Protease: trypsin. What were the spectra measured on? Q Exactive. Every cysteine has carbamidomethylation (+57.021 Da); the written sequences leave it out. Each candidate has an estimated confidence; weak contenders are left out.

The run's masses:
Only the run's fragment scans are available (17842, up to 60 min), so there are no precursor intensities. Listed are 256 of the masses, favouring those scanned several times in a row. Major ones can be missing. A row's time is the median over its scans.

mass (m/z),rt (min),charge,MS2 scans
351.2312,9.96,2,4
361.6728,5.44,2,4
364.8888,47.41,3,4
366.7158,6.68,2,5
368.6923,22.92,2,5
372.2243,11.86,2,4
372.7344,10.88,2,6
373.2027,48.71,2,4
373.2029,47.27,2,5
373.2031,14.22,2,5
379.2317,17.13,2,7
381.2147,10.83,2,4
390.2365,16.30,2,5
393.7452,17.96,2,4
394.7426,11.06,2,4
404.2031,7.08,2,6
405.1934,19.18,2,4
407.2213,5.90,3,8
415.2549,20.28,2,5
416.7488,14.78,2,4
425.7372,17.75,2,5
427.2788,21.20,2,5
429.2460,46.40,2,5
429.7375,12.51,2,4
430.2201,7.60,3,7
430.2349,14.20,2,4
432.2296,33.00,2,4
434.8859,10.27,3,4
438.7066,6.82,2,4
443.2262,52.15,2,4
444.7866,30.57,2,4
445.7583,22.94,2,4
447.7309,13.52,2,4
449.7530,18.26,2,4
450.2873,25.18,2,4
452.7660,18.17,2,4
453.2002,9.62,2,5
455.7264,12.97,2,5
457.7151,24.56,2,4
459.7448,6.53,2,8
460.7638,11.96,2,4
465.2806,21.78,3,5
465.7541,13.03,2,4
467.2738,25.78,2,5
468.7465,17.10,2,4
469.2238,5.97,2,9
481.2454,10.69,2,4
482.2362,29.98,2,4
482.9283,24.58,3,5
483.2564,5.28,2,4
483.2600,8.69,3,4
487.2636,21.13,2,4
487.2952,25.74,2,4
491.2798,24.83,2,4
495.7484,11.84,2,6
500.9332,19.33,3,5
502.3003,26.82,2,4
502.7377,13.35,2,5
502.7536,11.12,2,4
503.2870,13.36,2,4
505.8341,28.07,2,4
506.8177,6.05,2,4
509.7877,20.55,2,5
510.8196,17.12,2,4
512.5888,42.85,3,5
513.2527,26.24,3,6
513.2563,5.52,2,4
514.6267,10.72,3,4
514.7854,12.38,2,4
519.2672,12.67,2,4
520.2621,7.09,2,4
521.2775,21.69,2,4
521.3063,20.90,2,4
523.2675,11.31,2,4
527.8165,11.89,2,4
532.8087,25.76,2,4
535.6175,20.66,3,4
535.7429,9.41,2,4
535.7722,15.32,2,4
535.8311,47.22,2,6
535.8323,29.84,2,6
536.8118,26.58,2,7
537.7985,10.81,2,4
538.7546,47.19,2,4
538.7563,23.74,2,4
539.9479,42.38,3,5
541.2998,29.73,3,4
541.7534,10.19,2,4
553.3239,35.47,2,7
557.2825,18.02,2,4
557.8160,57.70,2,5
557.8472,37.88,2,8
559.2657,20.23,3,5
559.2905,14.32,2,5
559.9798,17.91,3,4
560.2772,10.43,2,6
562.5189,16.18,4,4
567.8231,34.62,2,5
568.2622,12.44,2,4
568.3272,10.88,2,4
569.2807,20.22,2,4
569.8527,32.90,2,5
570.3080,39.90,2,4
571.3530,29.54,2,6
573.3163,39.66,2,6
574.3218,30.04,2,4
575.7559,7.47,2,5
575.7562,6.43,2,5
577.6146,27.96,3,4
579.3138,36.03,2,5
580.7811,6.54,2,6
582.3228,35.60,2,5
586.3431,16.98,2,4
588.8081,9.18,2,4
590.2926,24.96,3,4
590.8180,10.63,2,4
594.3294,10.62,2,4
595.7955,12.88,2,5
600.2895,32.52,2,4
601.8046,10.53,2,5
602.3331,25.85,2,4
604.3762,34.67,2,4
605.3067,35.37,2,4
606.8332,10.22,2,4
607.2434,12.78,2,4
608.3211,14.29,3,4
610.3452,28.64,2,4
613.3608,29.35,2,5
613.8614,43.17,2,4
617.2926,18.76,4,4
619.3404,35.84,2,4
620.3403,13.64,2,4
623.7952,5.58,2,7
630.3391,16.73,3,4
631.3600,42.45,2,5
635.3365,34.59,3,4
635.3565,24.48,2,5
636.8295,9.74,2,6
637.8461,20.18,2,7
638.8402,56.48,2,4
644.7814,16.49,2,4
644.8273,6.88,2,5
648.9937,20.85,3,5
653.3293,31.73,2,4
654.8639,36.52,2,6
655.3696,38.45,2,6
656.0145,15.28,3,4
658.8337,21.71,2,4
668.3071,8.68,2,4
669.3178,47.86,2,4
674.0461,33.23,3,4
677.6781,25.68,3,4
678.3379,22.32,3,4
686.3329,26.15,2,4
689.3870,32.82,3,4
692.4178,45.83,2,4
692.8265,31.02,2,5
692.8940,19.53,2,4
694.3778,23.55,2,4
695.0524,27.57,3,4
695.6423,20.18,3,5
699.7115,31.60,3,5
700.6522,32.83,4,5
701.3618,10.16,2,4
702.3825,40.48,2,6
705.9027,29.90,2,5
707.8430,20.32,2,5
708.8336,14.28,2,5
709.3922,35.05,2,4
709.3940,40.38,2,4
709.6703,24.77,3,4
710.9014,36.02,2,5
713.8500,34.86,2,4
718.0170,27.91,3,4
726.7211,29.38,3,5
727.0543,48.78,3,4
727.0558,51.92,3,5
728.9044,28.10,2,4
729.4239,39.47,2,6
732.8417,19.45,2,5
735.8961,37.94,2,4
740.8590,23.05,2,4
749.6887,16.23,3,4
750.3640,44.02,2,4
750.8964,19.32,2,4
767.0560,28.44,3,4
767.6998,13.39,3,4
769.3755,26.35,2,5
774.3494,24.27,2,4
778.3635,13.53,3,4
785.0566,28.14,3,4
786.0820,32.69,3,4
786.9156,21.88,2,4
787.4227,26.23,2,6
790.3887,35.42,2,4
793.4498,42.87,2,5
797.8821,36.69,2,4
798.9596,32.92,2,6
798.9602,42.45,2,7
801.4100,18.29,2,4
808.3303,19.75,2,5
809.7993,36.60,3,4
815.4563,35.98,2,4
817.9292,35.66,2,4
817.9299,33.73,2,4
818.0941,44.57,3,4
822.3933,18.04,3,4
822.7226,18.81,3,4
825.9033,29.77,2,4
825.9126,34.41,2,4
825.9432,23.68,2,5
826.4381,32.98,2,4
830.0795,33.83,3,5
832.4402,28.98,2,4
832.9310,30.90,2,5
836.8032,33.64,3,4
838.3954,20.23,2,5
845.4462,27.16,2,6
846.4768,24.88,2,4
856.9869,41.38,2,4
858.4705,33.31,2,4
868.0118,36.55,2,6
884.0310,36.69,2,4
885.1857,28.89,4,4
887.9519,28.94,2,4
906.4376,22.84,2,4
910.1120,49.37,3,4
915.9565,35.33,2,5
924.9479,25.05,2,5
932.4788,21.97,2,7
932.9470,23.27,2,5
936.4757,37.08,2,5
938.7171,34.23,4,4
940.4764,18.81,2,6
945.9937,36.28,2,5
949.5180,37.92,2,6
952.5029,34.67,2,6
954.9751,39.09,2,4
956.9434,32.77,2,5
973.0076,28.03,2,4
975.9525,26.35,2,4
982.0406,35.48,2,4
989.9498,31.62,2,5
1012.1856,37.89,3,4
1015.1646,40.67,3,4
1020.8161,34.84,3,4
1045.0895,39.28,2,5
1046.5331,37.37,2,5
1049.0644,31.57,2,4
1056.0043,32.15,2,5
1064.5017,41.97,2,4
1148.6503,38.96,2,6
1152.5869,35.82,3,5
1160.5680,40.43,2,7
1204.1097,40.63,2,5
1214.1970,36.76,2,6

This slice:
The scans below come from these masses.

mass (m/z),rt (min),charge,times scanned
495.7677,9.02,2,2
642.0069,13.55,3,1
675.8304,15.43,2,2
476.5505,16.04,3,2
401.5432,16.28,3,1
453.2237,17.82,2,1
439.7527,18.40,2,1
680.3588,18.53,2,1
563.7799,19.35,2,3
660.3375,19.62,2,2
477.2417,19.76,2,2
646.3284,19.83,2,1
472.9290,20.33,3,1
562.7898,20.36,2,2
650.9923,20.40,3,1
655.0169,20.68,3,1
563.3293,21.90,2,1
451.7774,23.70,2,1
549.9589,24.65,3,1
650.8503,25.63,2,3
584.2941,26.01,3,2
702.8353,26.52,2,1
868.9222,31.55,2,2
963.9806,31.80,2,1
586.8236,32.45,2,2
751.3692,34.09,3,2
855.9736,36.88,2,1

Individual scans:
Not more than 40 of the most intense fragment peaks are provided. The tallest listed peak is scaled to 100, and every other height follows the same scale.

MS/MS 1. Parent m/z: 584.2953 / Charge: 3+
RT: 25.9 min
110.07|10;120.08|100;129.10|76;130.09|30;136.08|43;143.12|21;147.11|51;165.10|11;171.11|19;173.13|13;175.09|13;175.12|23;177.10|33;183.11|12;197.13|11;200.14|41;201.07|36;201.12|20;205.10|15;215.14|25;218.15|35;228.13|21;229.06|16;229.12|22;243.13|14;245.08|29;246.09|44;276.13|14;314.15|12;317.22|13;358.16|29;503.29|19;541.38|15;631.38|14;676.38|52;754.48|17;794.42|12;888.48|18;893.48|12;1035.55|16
Rank 1: MNLDELFEQKGEVAK
Conf.: very high
Fragment ions: imm F 120.08 | y1-H2O 129.10 | y1-NH3 130.09 | y1 147.11 | y2-H2O 200.14 | y2-NH3 201.12 | y2 218.15 | b2-NH3 229.06 | b2 246.09 | y3 317.22 | internal-LDE 358.16 | y5 503.29 | y6 631.38 | y8 888.48 | y9 1035.55

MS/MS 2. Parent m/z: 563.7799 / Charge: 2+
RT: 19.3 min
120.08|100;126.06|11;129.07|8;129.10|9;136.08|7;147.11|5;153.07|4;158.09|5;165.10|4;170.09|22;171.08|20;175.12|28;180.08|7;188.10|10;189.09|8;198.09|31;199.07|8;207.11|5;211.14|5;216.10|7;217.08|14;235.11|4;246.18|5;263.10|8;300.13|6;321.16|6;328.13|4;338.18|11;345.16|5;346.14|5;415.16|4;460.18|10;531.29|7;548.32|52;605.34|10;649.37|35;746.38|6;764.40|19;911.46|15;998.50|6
Rank 1: QSFDTPLYR
Conf.: very high
Fragment ions: imm F 120.08 | imm Y 136.08 | y1-NH3 158.09 | y1 175.12 | a2 188.10 | internal-DT-CO 189.09 | b2-H2O 198.09 | b2-NH3 199.07 | internal-SF-CO 207.11 | internal-PL 211.14 | b2 216.10 | internal-DT 217.08 | internal-SF 235.11 | internal-FD 263.10 | y2-NH3 321.16 | y2 338.18 | b3-H2O 345.16 | b3-NH3 346.14 | b4-H2O 460.18 | y4-NH3 531.29 | y4 548.32 | y5 649.37 | y6-H2O 746.38 | y6 764.40 | y7 911.46 | y8 998.50

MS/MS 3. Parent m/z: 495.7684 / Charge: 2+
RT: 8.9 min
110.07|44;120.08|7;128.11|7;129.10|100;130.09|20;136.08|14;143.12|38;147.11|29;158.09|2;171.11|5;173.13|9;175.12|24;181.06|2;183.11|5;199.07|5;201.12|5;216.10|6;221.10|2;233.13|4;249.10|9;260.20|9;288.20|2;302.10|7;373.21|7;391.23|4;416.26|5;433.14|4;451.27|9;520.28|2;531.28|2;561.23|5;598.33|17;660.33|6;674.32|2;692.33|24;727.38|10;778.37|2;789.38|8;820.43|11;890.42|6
Rank 1: GLKGDEMLK
Conf.: very high
Fragment ions: y1-H2O 129.10 | y1-NH3 130.09 | a2 143.12 | y1 147.11 | b2 171.11 | y2 260.20 | internal-GDE 302.10 | y3 391.23 | internal-GDEM 433.14 | y4 520.28 | y6-H2O 674.32 | y6 692.33 | y7 820.43

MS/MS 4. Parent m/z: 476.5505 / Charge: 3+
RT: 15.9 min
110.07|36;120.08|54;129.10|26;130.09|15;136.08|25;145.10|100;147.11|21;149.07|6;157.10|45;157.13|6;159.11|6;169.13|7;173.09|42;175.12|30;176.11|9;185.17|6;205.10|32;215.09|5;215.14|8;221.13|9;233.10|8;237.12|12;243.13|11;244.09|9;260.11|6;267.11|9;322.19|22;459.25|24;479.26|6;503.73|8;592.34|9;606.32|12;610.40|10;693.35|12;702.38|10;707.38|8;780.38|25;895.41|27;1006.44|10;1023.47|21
Rank 1: TATMQDSSFHFR
Conf.: very high
Fragment ions: imm H 110.07 | imm F 120.08 | a2 145.10 | b2 173.09 | y1 175.12 | internal-TM-CO 205.10 | internal-TM-H2O 215.09 | internal-TM 233.10 | internal-QD 244.09 | internal-MQ 260.11 | y2 322.19 | y3 459.25 | y8-NH3 2+ 503.73 | y4 606.32 | y5 693.35 | y6 780.38 | y7 895.41 | y8-NH3 1006.44 | y8 1023.47

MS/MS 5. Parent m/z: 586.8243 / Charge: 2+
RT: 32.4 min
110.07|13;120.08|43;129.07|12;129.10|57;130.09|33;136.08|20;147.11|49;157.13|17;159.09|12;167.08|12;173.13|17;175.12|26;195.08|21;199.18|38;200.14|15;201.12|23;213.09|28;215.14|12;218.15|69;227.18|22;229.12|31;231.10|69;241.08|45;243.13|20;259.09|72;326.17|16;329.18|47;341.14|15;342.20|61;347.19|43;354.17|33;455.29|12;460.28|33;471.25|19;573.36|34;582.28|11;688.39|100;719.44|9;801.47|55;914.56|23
Rank 1: EELLDLIEAK
Conf.: very high
Fragment ions: y1-H2O 129.10 | y1-NH3 130.09 | y1 147.11 | internal-LL-CO 199.18 | y2-H2O 200.14 | y2-NH3 201.12 | internal-EL-CO 215.14 | y2 218.15 | internal-LL 227.18 | internal-LD 229.12 | a2 231.10 | b2-H2O 241.08 | internal-EL 243.13 | b2 259.09 | y3-H2O 329.18 | internal-LLD 342.20 | y3 347.19 | b3-H2O 354.17 | internal-LLDL 455.29 | y4 460.28 | internal-ELLD 471.25 | y5 573.36 | b5-H2O 582.28 | y6 688.39 | y7 801.47 | y8 914.56

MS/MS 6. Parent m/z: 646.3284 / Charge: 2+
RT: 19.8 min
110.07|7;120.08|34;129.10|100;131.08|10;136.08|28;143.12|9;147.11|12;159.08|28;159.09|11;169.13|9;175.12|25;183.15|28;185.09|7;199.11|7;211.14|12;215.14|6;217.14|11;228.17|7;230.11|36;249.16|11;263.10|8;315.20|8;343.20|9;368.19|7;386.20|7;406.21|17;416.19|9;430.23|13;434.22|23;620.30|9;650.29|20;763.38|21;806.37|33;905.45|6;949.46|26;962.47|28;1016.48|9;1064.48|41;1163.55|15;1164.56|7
Rank 1: KVDWLTDQMR
Conf.: very high
Fragment ions: imm W 159.09 | y1 175.12 | b2-NH3 211.14 | b2 228.17 | a3 315.20 | b3 343.20 | y3 434.22 | y5 650.29 | y6 763.38 | y7 949.46 | y8 1064.48 | y9 1163.55

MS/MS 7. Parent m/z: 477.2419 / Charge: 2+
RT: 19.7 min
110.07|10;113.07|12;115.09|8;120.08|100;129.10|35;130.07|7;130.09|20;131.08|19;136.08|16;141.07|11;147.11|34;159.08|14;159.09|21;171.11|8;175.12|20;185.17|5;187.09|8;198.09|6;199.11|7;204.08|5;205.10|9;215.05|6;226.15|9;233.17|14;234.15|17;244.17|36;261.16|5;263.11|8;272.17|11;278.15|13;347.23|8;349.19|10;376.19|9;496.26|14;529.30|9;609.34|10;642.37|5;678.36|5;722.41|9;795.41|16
Rank 1: ACDFLLSK
Conf.: very high
Fragment ions: imm F 120.08 | y1-H2O 129.10 | y1-NH3 130.09 | y1 147.11 | a2 204.08 | y2 234.15 | y3 347.23 | internal-DFL 376.19 | y6 722.41

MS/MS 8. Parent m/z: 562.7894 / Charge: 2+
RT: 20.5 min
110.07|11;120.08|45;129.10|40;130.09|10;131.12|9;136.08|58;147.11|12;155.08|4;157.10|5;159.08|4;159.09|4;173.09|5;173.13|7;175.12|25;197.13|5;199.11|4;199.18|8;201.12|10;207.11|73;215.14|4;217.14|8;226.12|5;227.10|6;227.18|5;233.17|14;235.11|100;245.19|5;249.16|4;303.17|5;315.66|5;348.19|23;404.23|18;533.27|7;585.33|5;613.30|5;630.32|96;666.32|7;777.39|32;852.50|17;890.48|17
Rank 1: AYLFPEGTAR
Conf.: very high
Fragment ions: imm F 120.08 | imm Y 136.08 | internal-TA-H2O 155.08 | internal-GT 159.08 | internal-TA 173.09 | y1 175.12 | internal-PE-CO 199.11 | a2 207.11 | internal-PE 227.10 | b2 235.11 | y6 2+ 315.66 | b3 348.19 | y4 404.23 | y5 533.27 | y6-NH3 613.30 | y6 630.32 | y7 777.39 | y8 890.48

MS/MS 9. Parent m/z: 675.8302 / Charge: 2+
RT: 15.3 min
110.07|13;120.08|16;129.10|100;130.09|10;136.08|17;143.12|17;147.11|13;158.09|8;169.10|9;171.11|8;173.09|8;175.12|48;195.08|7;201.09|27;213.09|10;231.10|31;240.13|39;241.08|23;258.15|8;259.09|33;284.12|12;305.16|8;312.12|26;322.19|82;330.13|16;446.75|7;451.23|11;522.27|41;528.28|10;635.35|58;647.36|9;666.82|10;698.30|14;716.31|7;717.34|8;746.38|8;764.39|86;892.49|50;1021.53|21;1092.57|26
Rank 1: EEAEKNLTNFR
Conf.: high
Fragment ions: imm F 120.08 | y1-NH3 158.09 | internal-EA-CO 173.09 | y1 175.12 | internal-EA 201.09 | a2 231.10 | b2-H2O 241.08 | b2 259.09 | y2-NH3 305.16 | b3-H2O 312.12 | y2 322.19 | b3 330.13 | y7 2+ 446.75 | p-H2O 2+ 666.82 | y6-H2O 746.38 | y6 764.39 | y7 892.49 | y8 1021.53 | y9 1092.57

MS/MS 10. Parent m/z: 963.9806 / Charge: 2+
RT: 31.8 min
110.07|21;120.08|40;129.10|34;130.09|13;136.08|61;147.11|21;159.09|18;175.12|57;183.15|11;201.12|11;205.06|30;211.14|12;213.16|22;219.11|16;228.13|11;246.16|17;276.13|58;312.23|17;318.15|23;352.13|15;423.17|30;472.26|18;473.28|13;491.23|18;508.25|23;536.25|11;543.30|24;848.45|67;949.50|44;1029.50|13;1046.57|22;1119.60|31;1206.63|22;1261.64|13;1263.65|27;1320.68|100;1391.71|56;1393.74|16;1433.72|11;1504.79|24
Rank 1: AFGM(+15.99)LAGGSGITPMFQVAR
Conf.: very high
Fragment ions: imm F 120.08 | y1 175.12 | internal-GM(+15.99) 205.06 | b2 219.11 | internal-QV 228.13 | y2 246.16 | b3 276.13 | internal-GM(+15.99)L 318.15 | internal-FGM(+15.99) 352.13 | b4 423.17 | b5-CH4SO 472.26 | y4 473.28 | b5 536.25 | b6-CH4SO 543.30 | y7 848.45 | y8 949.50 | y10 1119.60 | y11 1206.63 | y12 1263.65 | y13 1320.68 | y14 1391.71 | y15 1504.79

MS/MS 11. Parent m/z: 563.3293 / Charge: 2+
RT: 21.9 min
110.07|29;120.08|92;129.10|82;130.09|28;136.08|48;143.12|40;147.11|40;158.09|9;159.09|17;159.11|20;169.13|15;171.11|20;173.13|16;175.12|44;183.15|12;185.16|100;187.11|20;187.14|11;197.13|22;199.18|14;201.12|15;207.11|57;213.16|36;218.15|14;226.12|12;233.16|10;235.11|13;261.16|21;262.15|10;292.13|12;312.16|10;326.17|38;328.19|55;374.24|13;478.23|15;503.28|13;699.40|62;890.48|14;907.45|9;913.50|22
Rank 1: IVDVPVEINK
Conf.: very high
Fragment ions: y1-H2O 129.10 | y1-NH3 130.09 | y1 147.11 | a2 185.16 | b2 213.16 | y2 261.16 | internal-DVP 312.16 | internal-PVE 326.17 | b3 328.19 | y3 374.24 | y4 503.28 | y6 699.40 | y8 913.50

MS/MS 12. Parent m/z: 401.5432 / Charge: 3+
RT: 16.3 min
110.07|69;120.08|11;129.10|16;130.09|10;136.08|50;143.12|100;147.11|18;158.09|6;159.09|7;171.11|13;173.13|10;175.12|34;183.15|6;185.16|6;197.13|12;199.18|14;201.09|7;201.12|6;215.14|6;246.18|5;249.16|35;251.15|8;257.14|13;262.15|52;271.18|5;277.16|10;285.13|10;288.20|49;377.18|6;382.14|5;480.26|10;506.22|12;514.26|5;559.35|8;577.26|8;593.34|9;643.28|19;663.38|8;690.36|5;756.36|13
Rank 1: GLLYLHEDSR
Conf.: very high
Fragment ions: imm H 110.07 | imm Y 136.08 | a2 143.12 | y1-NH3 158.09 | b2 171.11 | y1 175.12 | internal-LY-CO 249.16 | internal-LH 251.15 | y2 262.15 | internal-LY 277.16 | y3 377.18 | internal-HED 382.14 | y4 506.22 | y5 643.28 | y6 756.36

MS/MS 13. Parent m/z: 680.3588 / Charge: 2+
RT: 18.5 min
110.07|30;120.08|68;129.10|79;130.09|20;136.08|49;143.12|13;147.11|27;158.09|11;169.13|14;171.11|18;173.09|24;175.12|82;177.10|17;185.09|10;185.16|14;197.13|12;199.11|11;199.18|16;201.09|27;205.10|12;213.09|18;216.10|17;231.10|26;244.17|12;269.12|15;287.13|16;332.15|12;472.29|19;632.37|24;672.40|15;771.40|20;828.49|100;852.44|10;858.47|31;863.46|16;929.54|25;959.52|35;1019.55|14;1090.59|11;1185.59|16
Rank 1: AETETPVSAVSIR
Conf.: high
Fragment ions: y1-NH3 158.09 | a2 173.09 | y1 175.12 | b2 201.09 | internal-TET 332.15 | y6 632.37 | y8 828.49 | y9 929.54 | b12 1185.59

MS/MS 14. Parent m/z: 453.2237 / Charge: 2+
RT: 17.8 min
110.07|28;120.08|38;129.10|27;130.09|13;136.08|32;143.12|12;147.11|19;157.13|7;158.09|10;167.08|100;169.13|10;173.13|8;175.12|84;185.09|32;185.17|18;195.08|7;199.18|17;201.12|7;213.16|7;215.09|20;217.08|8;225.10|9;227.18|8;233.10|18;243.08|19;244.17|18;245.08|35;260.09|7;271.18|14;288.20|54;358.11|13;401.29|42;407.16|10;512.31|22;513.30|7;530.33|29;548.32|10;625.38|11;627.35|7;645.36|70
Rank 1: EMDEILR
Conf.: high
Fragment ions: y1-NH3 158.09 | y1 175.12 | internal-IL-CO 199.18 | internal-DE-CO 217.08 | internal-IL 227.18 | a2 233.10 | b2-H2O 243.08 | internal-DE 245.08 | y2-NH3 271.18 | y2 288.20 | b3-H2O 358.11 | y3 401.29 | y4-NH3 513.30 | y4 530.33 | y5-H2O 627.35 | y5 645.36

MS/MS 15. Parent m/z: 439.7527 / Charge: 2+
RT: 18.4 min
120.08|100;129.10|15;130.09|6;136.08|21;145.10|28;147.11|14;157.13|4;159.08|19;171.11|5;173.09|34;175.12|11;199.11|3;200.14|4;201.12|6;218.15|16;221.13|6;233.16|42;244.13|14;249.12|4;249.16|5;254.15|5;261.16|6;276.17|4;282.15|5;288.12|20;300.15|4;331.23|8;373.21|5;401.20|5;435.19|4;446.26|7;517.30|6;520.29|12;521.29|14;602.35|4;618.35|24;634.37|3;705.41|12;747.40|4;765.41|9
Rank 1: LFTADIAK
Conf.: very high
Fragment ions: imm F 120.08 | y1-H2O 129.10 | y1-NH3 130.09 | internal-TA-CO 145.10 | y1 147.11 | internal-TA 173.09 | y2-H2O 200.14 | y2-NH3 201.12 | y2 218.15 | internal-FT-CO 221.13 | a2 233.16 | internal-FT 249.12 | b2 261.16 | internal-TAD 288.12 | internal-ADI 300.15 | y3 331.23 | internal-TADI 401.20 | internal-FTAD 435.19 | y4 446.26 | y5 517.30 | y6 618.35 | y7-H2O 747.40 | y7 765.41

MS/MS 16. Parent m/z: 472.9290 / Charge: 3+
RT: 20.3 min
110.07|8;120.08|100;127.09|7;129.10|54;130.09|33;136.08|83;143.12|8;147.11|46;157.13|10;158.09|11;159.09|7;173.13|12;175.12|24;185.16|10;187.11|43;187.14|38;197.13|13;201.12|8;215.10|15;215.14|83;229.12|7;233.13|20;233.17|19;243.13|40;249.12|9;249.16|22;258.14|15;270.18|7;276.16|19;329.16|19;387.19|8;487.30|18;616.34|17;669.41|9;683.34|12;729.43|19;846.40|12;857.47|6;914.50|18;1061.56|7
Rank 1: LEIFGPNKLEEK
Conf.: low
Other candidates: IEIFGPNKLEEK - low
I/L variants: identical fragment masses.
Fragment ions, assuming the first: imm F 120.08 | y1-H2O 129.10 | y1-NH3 130.09 | y1 147.11 | a2 215.14 | b2 243.13 | y2-H2O 258.14 | y2 276.16 | y3-H2O 387.19 | y7 857.47 | y8 914.50 | y9 1061.56

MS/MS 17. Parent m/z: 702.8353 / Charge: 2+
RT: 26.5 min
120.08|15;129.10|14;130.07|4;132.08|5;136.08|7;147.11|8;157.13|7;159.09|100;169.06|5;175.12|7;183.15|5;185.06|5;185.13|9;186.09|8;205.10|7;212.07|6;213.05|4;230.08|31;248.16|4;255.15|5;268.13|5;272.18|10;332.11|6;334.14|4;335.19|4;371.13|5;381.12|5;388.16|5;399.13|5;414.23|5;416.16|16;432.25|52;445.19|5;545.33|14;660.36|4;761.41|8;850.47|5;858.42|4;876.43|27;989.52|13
Rank 1: DNWIDTDLPSTK
Conf.: very high
Fragment ions: y1-H2O 129.10 | y1 147.11 | imm W 159.09 | b2-H2O 212.07 | b2-NH3 213.05 | b2 230.08 | y2 248.16 | internal-DTD 332.11 | y3 335.19 | a3 388.16 | b3-NH3 399.13 | y4-H2O 414.23 | b3 416.16 | y4 432.25 | internal-IDTD 445.19 | y5 545.33 | y6 660.36 | y7 761.41 | y8-H2O 858.42 | y8 876.43 | y9 989.52

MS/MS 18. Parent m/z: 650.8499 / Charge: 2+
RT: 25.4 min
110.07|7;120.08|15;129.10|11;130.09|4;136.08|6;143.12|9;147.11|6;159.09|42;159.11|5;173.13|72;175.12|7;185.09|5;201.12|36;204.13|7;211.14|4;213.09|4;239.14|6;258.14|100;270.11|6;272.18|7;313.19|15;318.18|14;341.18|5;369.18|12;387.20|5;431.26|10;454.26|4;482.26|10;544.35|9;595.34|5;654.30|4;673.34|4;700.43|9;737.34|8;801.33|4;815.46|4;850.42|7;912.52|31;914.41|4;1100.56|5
Rank 1: no reliable match

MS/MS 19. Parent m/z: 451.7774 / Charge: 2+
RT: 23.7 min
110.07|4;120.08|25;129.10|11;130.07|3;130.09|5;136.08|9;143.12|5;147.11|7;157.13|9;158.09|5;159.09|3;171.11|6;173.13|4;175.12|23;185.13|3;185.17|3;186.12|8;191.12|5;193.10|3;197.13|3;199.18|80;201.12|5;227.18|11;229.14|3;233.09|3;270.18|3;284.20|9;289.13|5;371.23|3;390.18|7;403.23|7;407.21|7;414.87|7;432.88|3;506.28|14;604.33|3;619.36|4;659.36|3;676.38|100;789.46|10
Rank 1: LIGLVTMR
Conf.: very high
Fragment ions: internal-IG-CO 143.12 | y1-NH3 158.09 | internal-IG 171.11 | internal-VT-CO 173.13 | y1 175.12 | a2 199.18 | internal-VT 201.12 | b2 227.18 | internal-TM 233.09 | internal-GLV 270.18 | b3 284.20 | y2-NH3 289.13 | internal-GLVT 371.23 | y3-NH3 390.18 | y3 407.21 | y4 506.28 | y5 619.36 | y6-NH3 659.36 | y6 676.38 | y7 789.46

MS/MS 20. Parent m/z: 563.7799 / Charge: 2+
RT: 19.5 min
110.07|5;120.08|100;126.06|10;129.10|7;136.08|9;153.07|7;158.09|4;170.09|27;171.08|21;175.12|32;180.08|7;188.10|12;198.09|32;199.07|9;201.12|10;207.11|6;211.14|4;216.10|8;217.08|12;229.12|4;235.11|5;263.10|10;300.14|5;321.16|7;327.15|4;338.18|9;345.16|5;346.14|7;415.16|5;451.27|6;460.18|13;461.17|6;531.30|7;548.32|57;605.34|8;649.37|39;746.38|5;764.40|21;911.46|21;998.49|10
Same precursor as scan 2 and at about the same time. Recurring here: scan 2's b2, y1, y2, y4, y5, y6, y7 and y8.
Rank 1: QSFDTPLYR
Conf.: very high
Fragment ions: imm F 120.08 | imm Y 136.08 | y1-NH3 158.09 | y1 175.12 | a2 188.10 | b2-H2O 198.09 | b2-NH3 199.07 | internal-SF-CO 207.11 | internal-PL 211.14 | b2 216.10 | internal-DT 217.08 | internal-SF 235.11 | internal-FD 263.10 | y2-NH3 321.16 | y2 338.18 | b3-H2O 345.16 | b3-NH3 346.14 | y3 451.27 | b4-H2O 460.18 | b4-NH3 461.17 | y4-NH3 531.30 | y4 548.32 | y5 649.37 | y6-H2O 746.38 | y6 764.40 | y7 911.46 | y8 998.49

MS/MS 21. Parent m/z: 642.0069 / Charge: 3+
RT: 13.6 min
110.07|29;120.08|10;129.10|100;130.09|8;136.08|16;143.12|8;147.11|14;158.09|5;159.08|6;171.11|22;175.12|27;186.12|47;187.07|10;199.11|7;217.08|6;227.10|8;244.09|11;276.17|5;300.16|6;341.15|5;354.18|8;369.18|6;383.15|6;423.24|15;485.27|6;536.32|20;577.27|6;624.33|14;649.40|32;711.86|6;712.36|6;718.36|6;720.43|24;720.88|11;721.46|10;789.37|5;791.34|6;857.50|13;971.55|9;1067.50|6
Rank 1: LGEGKPENQNHALIFTR
Conf.: moderate
Other candidates: LGEGKPENQNHAIIFTR - very low; IGEGKPENQNHAIIFTR - very low
I/L variants: identical fragment masses.
Fragment ions, assuming the first: imm H 110.07 | imm F 120.08 | a2 143.12 | y1-NH3 158.09 | internal-GE-CO 159.08 | b2 171.11 | y1 175.12 | internal-GK 186.12 | internal-GE 187.07 | internal-PE-CO 199.11 | internal-PE 227.10 | internal-EN 244.09 | y2 276.17 | b3 300.16 | internal-PEN 341.15 | y3 423.24 | b5 485.27 | y4 536.32 | y5 649.40 | y12-NH3 2+ 711.86 | y12-NH3 2+ isotope 712.36 | y6 720.43 | y7 857.50 | y8 971.55

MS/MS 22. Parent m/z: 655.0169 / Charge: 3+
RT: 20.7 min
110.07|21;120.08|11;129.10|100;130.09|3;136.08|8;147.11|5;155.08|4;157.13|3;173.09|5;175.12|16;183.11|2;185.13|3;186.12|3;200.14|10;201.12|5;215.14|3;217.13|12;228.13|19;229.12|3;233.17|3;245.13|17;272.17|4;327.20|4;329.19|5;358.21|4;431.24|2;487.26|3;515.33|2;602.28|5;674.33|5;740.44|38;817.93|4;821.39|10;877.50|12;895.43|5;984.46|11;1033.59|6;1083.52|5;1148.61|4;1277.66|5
Rank 1: EAKPFIEDGVHPQNLIR
Conf.: very high
Fragment ions: imm H 110.07 | imm F 120.08 | a2 173.09 | y1 175.12 | internal-PFI 358.21 | internal-PFIE 487.26 | y4 515.33 | internal-PFIED 602.28 | y6 740.44 | y14 2+ 817.93 | y7 877.50 | y9 1033.59 | y10 1148.61 | y11 1277.66
Likely co-fragmented peptide: INVYFNEAAGGR [z=2] - b2 228.13 | b3 327.20 | y5 431.24 | y7 674.33 | y8 821.39 | y9 984.46 | y10 1083.52

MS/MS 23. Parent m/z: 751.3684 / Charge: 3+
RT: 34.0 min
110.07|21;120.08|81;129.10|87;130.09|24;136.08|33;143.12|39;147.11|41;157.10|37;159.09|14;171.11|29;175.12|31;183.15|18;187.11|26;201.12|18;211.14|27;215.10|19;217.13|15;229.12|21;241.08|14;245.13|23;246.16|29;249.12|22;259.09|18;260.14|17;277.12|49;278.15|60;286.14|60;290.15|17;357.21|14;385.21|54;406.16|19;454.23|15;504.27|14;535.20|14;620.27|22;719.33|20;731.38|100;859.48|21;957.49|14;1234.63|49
Rank 1: VGLDVFEEEPFMKPGLADMK
Conf.: high
Fragment ions: imm F 120.08 | a2 129.10 | y1-NH3 130.09 | internal-GL-CO 143.12 | y1 147.11 | b2 157.10 | internal-GL 171.11 | internal-DV-CO 187.11 | internal-LD-CO 201.12 | internal-DV 215.10 | internal-PF-CO 217.13 | internal-LD 229.12 | internal-EE-H2O 241.08 | internal-PF 245.13 | internal-FE-CO 249.12 | internal-EE 259.09 | y2-H2O 260.14 | internal-FE 277.12 | y2 278.15 | internal-GLD 286.14 | a4 357.21 | b4 385.21 | internal-FEE 406.16 | internal-PGLAD 454.23 | internal-PFMK 504.27 | internal-FEEE 535.20 | y7 731.38 | y8 859.48 | y11 1234.63

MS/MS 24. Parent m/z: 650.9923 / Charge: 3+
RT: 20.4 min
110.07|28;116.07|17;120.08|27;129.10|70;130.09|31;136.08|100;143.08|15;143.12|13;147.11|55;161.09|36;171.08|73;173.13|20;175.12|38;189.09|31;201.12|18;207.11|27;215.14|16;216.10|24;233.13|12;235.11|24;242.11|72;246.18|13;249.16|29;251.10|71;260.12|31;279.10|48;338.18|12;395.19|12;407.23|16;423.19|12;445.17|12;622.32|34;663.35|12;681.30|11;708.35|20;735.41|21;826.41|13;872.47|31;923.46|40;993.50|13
Rank 1: TSAYISQNDVHIGSMTVK
Conf.: very high
Fragment ions: imm H 110.07 | y1-H2O 129.10 | y1-NH3 130.09 | imm Y 136.08 | y1 147.11 | a2 161.09 | b2-H2O 171.08 | internal-IS-CO 173.13 | b2 189.09 | internal-IS 201.12 | internal-AY-CO 207.11 | internal-SQ 216.10 | internal-AY 235.11 | b3-H2O 242.11 | y2 246.18 | b3 260.12 | a4 395.19 | b4 423.19 | internal-SQND 445.17 | y6 622.32 | y13 2+ 708.35 | y7 735.41 | y8 872.47

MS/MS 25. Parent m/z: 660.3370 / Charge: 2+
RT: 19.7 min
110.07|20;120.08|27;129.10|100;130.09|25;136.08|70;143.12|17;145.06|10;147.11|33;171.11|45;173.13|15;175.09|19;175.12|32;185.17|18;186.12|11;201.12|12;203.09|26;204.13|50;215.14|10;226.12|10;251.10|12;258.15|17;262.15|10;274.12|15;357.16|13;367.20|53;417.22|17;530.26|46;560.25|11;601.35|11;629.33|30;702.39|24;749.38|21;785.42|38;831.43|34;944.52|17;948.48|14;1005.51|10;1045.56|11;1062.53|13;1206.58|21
Rank 1: IGSGGYGVVYYGK
Conf.: very high
Fragment ions: y1-H2O 129.10 | y1-NH3 130.09 | imm Y 136.08 | a2 143.12 | internal-GS 145.06 | y1 147.11 | b2 171.11 | y2-H2O 186.12 | y2 204.13 | b3 258.15 | y3 367.20 | y5 629.33 | y7 785.42 | y8 948.48 | y9 1005.51 | y10 1062.53 | y12 1206.58

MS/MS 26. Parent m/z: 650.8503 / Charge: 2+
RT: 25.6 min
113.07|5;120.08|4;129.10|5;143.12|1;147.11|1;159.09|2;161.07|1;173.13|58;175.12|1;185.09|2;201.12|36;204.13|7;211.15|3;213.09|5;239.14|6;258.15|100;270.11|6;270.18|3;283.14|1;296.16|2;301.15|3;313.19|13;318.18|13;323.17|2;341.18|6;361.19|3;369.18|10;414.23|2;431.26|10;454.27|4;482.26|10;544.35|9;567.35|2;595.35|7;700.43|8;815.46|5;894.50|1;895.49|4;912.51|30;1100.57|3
Rank 1: no confident match

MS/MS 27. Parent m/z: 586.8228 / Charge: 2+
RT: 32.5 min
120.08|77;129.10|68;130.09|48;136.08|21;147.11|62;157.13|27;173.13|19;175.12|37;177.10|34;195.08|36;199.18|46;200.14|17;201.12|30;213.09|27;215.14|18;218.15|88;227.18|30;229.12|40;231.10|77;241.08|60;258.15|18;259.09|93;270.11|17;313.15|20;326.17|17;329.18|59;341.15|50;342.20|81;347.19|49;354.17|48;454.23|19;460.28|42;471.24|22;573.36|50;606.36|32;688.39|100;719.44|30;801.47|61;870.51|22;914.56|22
The same precursor as scan 5 and at about the same time. The peaks in common include that scan's y1, y2, y3, y4, y5, y6, y7 and y8.
Rank 1: EELLDLIEAK
Conf.: very high
Fragment ions: y1-H2O 129.10 | y1-NH3 130.09 | y1 147.11 | internal-LL-CO 199.18 | y2-H2O 200.14 | y2-NH3 201.12 | y2 218.15 | internal-LL 227.18 | internal-LD 229.12 | a2 231.10 | b2-H2O 241.08 | b2 259.09 | y3-H2O 329.18 | internal-LLD 342.20 | y3 347.19 | b3-H2O 354.17 | y4 460.28 | internal-ELLD 471.24 | y5 573.36 | y6 688.39 | y7 801.47 | y8 914.56

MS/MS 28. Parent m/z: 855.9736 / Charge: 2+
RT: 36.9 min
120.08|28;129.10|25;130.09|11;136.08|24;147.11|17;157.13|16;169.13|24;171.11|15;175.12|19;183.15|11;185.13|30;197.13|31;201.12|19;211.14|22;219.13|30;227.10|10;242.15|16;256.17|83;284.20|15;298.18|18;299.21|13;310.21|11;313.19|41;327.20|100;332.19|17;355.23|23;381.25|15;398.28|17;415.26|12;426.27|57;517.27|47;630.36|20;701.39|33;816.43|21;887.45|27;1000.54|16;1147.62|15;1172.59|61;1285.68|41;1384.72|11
Rank 1: AAIAVLGDLADALGQNAK
Conf.: very high
Fragment ions: y1-H2O 129.10 | y1-NH3 130.09 | y1 147.11 | internal-AI-CO 157.13 | internal-AV 171.11 | internal-AI 185.13 | y2-NH3 201.12 | internal-ALG 242.15 | b3 256.17 | internal-IAV 284.20 | a4 299.21 | b4 327.20 | y3 332.19 | internal-AIAV 355.23 | a5 398.28 | b5 426.27 | y5 517.27 | y6 630.36 | y7 701.39 | y8 816.43 | y9 887.45 | y10 1000.54 | y12 1172.59 | y13 1285.68

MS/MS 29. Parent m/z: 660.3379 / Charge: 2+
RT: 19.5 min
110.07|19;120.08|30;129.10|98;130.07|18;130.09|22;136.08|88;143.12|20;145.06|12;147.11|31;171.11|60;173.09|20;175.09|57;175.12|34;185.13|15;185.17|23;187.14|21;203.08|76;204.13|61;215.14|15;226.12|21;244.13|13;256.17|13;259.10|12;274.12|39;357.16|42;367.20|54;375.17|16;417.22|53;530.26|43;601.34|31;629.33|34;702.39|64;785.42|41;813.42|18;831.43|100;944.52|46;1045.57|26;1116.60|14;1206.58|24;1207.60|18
The same precursor as scan 25 and at about the same time. The peaks in common include scan 25's b2, y1, y2, y3, y5, y7 and y12.
Rank 1: IGSGGYGVVYYGK
Conf.: very high
Fragment ions: y1-H2O 129.10 | y1-NH3 130.09 | imm Y 136.08 | a2 143.12 | y1 147.11 | b2 171.11 | y2 204.13 | internal-GVV 256.17 | internal-GSGG 259.10 | y3 367.20 | y4 530.26 | y5 629.33 | y7 785.42 | y12 1206.58

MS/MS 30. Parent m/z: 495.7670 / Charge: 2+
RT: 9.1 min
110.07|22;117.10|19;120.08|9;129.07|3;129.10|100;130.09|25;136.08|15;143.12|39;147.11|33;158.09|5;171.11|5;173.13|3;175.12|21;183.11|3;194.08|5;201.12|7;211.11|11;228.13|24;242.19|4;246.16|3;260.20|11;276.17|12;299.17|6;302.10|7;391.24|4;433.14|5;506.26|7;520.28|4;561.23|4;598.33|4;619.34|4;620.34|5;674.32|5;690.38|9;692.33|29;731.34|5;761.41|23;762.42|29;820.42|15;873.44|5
The same precursor as scan 3 and at about the same time. Shared peaks include that scan's b2, y1, y2, y3, y4, y6 and y7.
Rank 1: GLKGDEMLK
Conf.: very high
Fragment ions: y1-H2O 129.10 | y1-NH3 130.09 | a2 143.12 | y1 147.11 | b2 171.11 | y2-H2O 242.19 | y2 260.20 | internal-GDE 302.10 | y3 391.24 | internal-GDEM 433.14 | y4 520.28 | y6-H2O 674.32 | y6 692.33 | b7 731.34 | y7 820.42

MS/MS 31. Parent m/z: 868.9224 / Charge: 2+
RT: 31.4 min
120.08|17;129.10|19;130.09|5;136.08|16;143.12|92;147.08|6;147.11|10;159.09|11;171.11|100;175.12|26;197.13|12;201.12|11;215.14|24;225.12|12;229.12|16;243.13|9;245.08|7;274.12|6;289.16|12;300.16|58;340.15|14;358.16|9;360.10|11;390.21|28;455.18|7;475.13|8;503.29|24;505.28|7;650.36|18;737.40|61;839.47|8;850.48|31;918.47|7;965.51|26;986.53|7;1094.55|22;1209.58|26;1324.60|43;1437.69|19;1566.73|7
Rank 1: GIELDDEDISFLTNR
Conf.: very high
Fragment ions: imm F 120.08 | a2 143.12 | b2 171.11 | y1 175.12 | internal-LT-H2O 197.13 | internal-IS 201.12 | internal-LT 215.14 | internal-IE-H2O 225.12 | internal-LD 229.12 | internal-IE 243.13 | internal-DE 245.08 | y2 289.16 | b3 300.16 | internal-ELD-H2O 340.15 | internal-ELD 358.16 | internal-DDE 360.10 | y3 390.21 | internal-DDED 475.13 | y4 503.29 | y5 650.36 | y6 737.40 | y7 850.48 | y8 965.51 | y9 1094.55 | y10 1209.58 | y11 1324.60 | y12 1437.69 | y13 1566.73

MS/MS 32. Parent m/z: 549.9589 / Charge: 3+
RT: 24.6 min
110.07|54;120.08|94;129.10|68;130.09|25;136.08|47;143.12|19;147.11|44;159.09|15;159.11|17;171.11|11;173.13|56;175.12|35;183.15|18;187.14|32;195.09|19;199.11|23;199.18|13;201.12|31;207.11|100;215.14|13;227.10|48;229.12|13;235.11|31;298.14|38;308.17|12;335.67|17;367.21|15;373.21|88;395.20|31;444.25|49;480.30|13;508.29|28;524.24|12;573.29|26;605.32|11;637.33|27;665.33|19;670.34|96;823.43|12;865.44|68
Rank 1: SLGHIELDLPEAPEK
Conf.: very high
Fragment ions: imm H 110.07 | y1-H2O 129.10 | y1-NH3 130.09 | internal-LG-CO 143.12 | y1 147.11 | internal-LG 171.11 | a2 173.13 | internal-GH 195.09 | internal-PE-CO 199.11 | b2 201.12 | internal-PE 227.10 | internal-LD 229.12 | internal-PEA 298.14 | internal-LGH 308.17 | y6 2+ 335.67 | a4 367.21 | y3 373.21 | b4 395.20 | y4 444.25 | b5 508.29 | internal-PEAPE 524.24 | y5 573.29 | b6 637.33 | y6 670.34 | b8 865.44

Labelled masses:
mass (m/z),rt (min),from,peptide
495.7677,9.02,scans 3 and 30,GLKGDEMLK
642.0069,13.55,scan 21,LGEGKPENQNHALIFTR (I or L uncertain)
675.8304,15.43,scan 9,EEAEKNLTNFR
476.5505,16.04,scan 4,TATMQDSSFHFR
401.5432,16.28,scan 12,GLLYLHEDSR
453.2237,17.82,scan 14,EMDEILR
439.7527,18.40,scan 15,LFTADIAK
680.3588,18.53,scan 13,AETETPVSAVSIR
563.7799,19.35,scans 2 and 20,QSFDTPLYR
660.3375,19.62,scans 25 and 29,IGSGGYGVVYYGK
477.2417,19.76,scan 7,ACDFLLSK
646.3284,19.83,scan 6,KVDWLTDQMR
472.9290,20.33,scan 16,LEIFGPNKLEEK (I or L uncertain)
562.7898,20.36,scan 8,AYLFPEGTAR
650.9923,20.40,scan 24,TSAYISQNDVHIGSMTVK
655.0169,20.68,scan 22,EAKPFIEDGVHPQNLIR
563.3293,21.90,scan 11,IVDVPVEINK
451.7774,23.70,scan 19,LIGLVTMR
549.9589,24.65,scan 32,SLGHIELDLPEAPEK
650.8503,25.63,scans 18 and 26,not assigned
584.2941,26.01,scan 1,MNLDELFEQKGEVAK
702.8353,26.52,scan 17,DNWIDTDLPSTK
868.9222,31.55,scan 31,GIELDDEDISFLTNR
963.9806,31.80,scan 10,AFGM(+15.99)LAGGSGITPMFQVAR
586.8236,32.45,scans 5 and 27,EELLDLIEAK
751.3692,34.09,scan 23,VGLDVFEEEPFMKPGLADMK
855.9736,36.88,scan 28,AAIAVLGDLADALGQNAK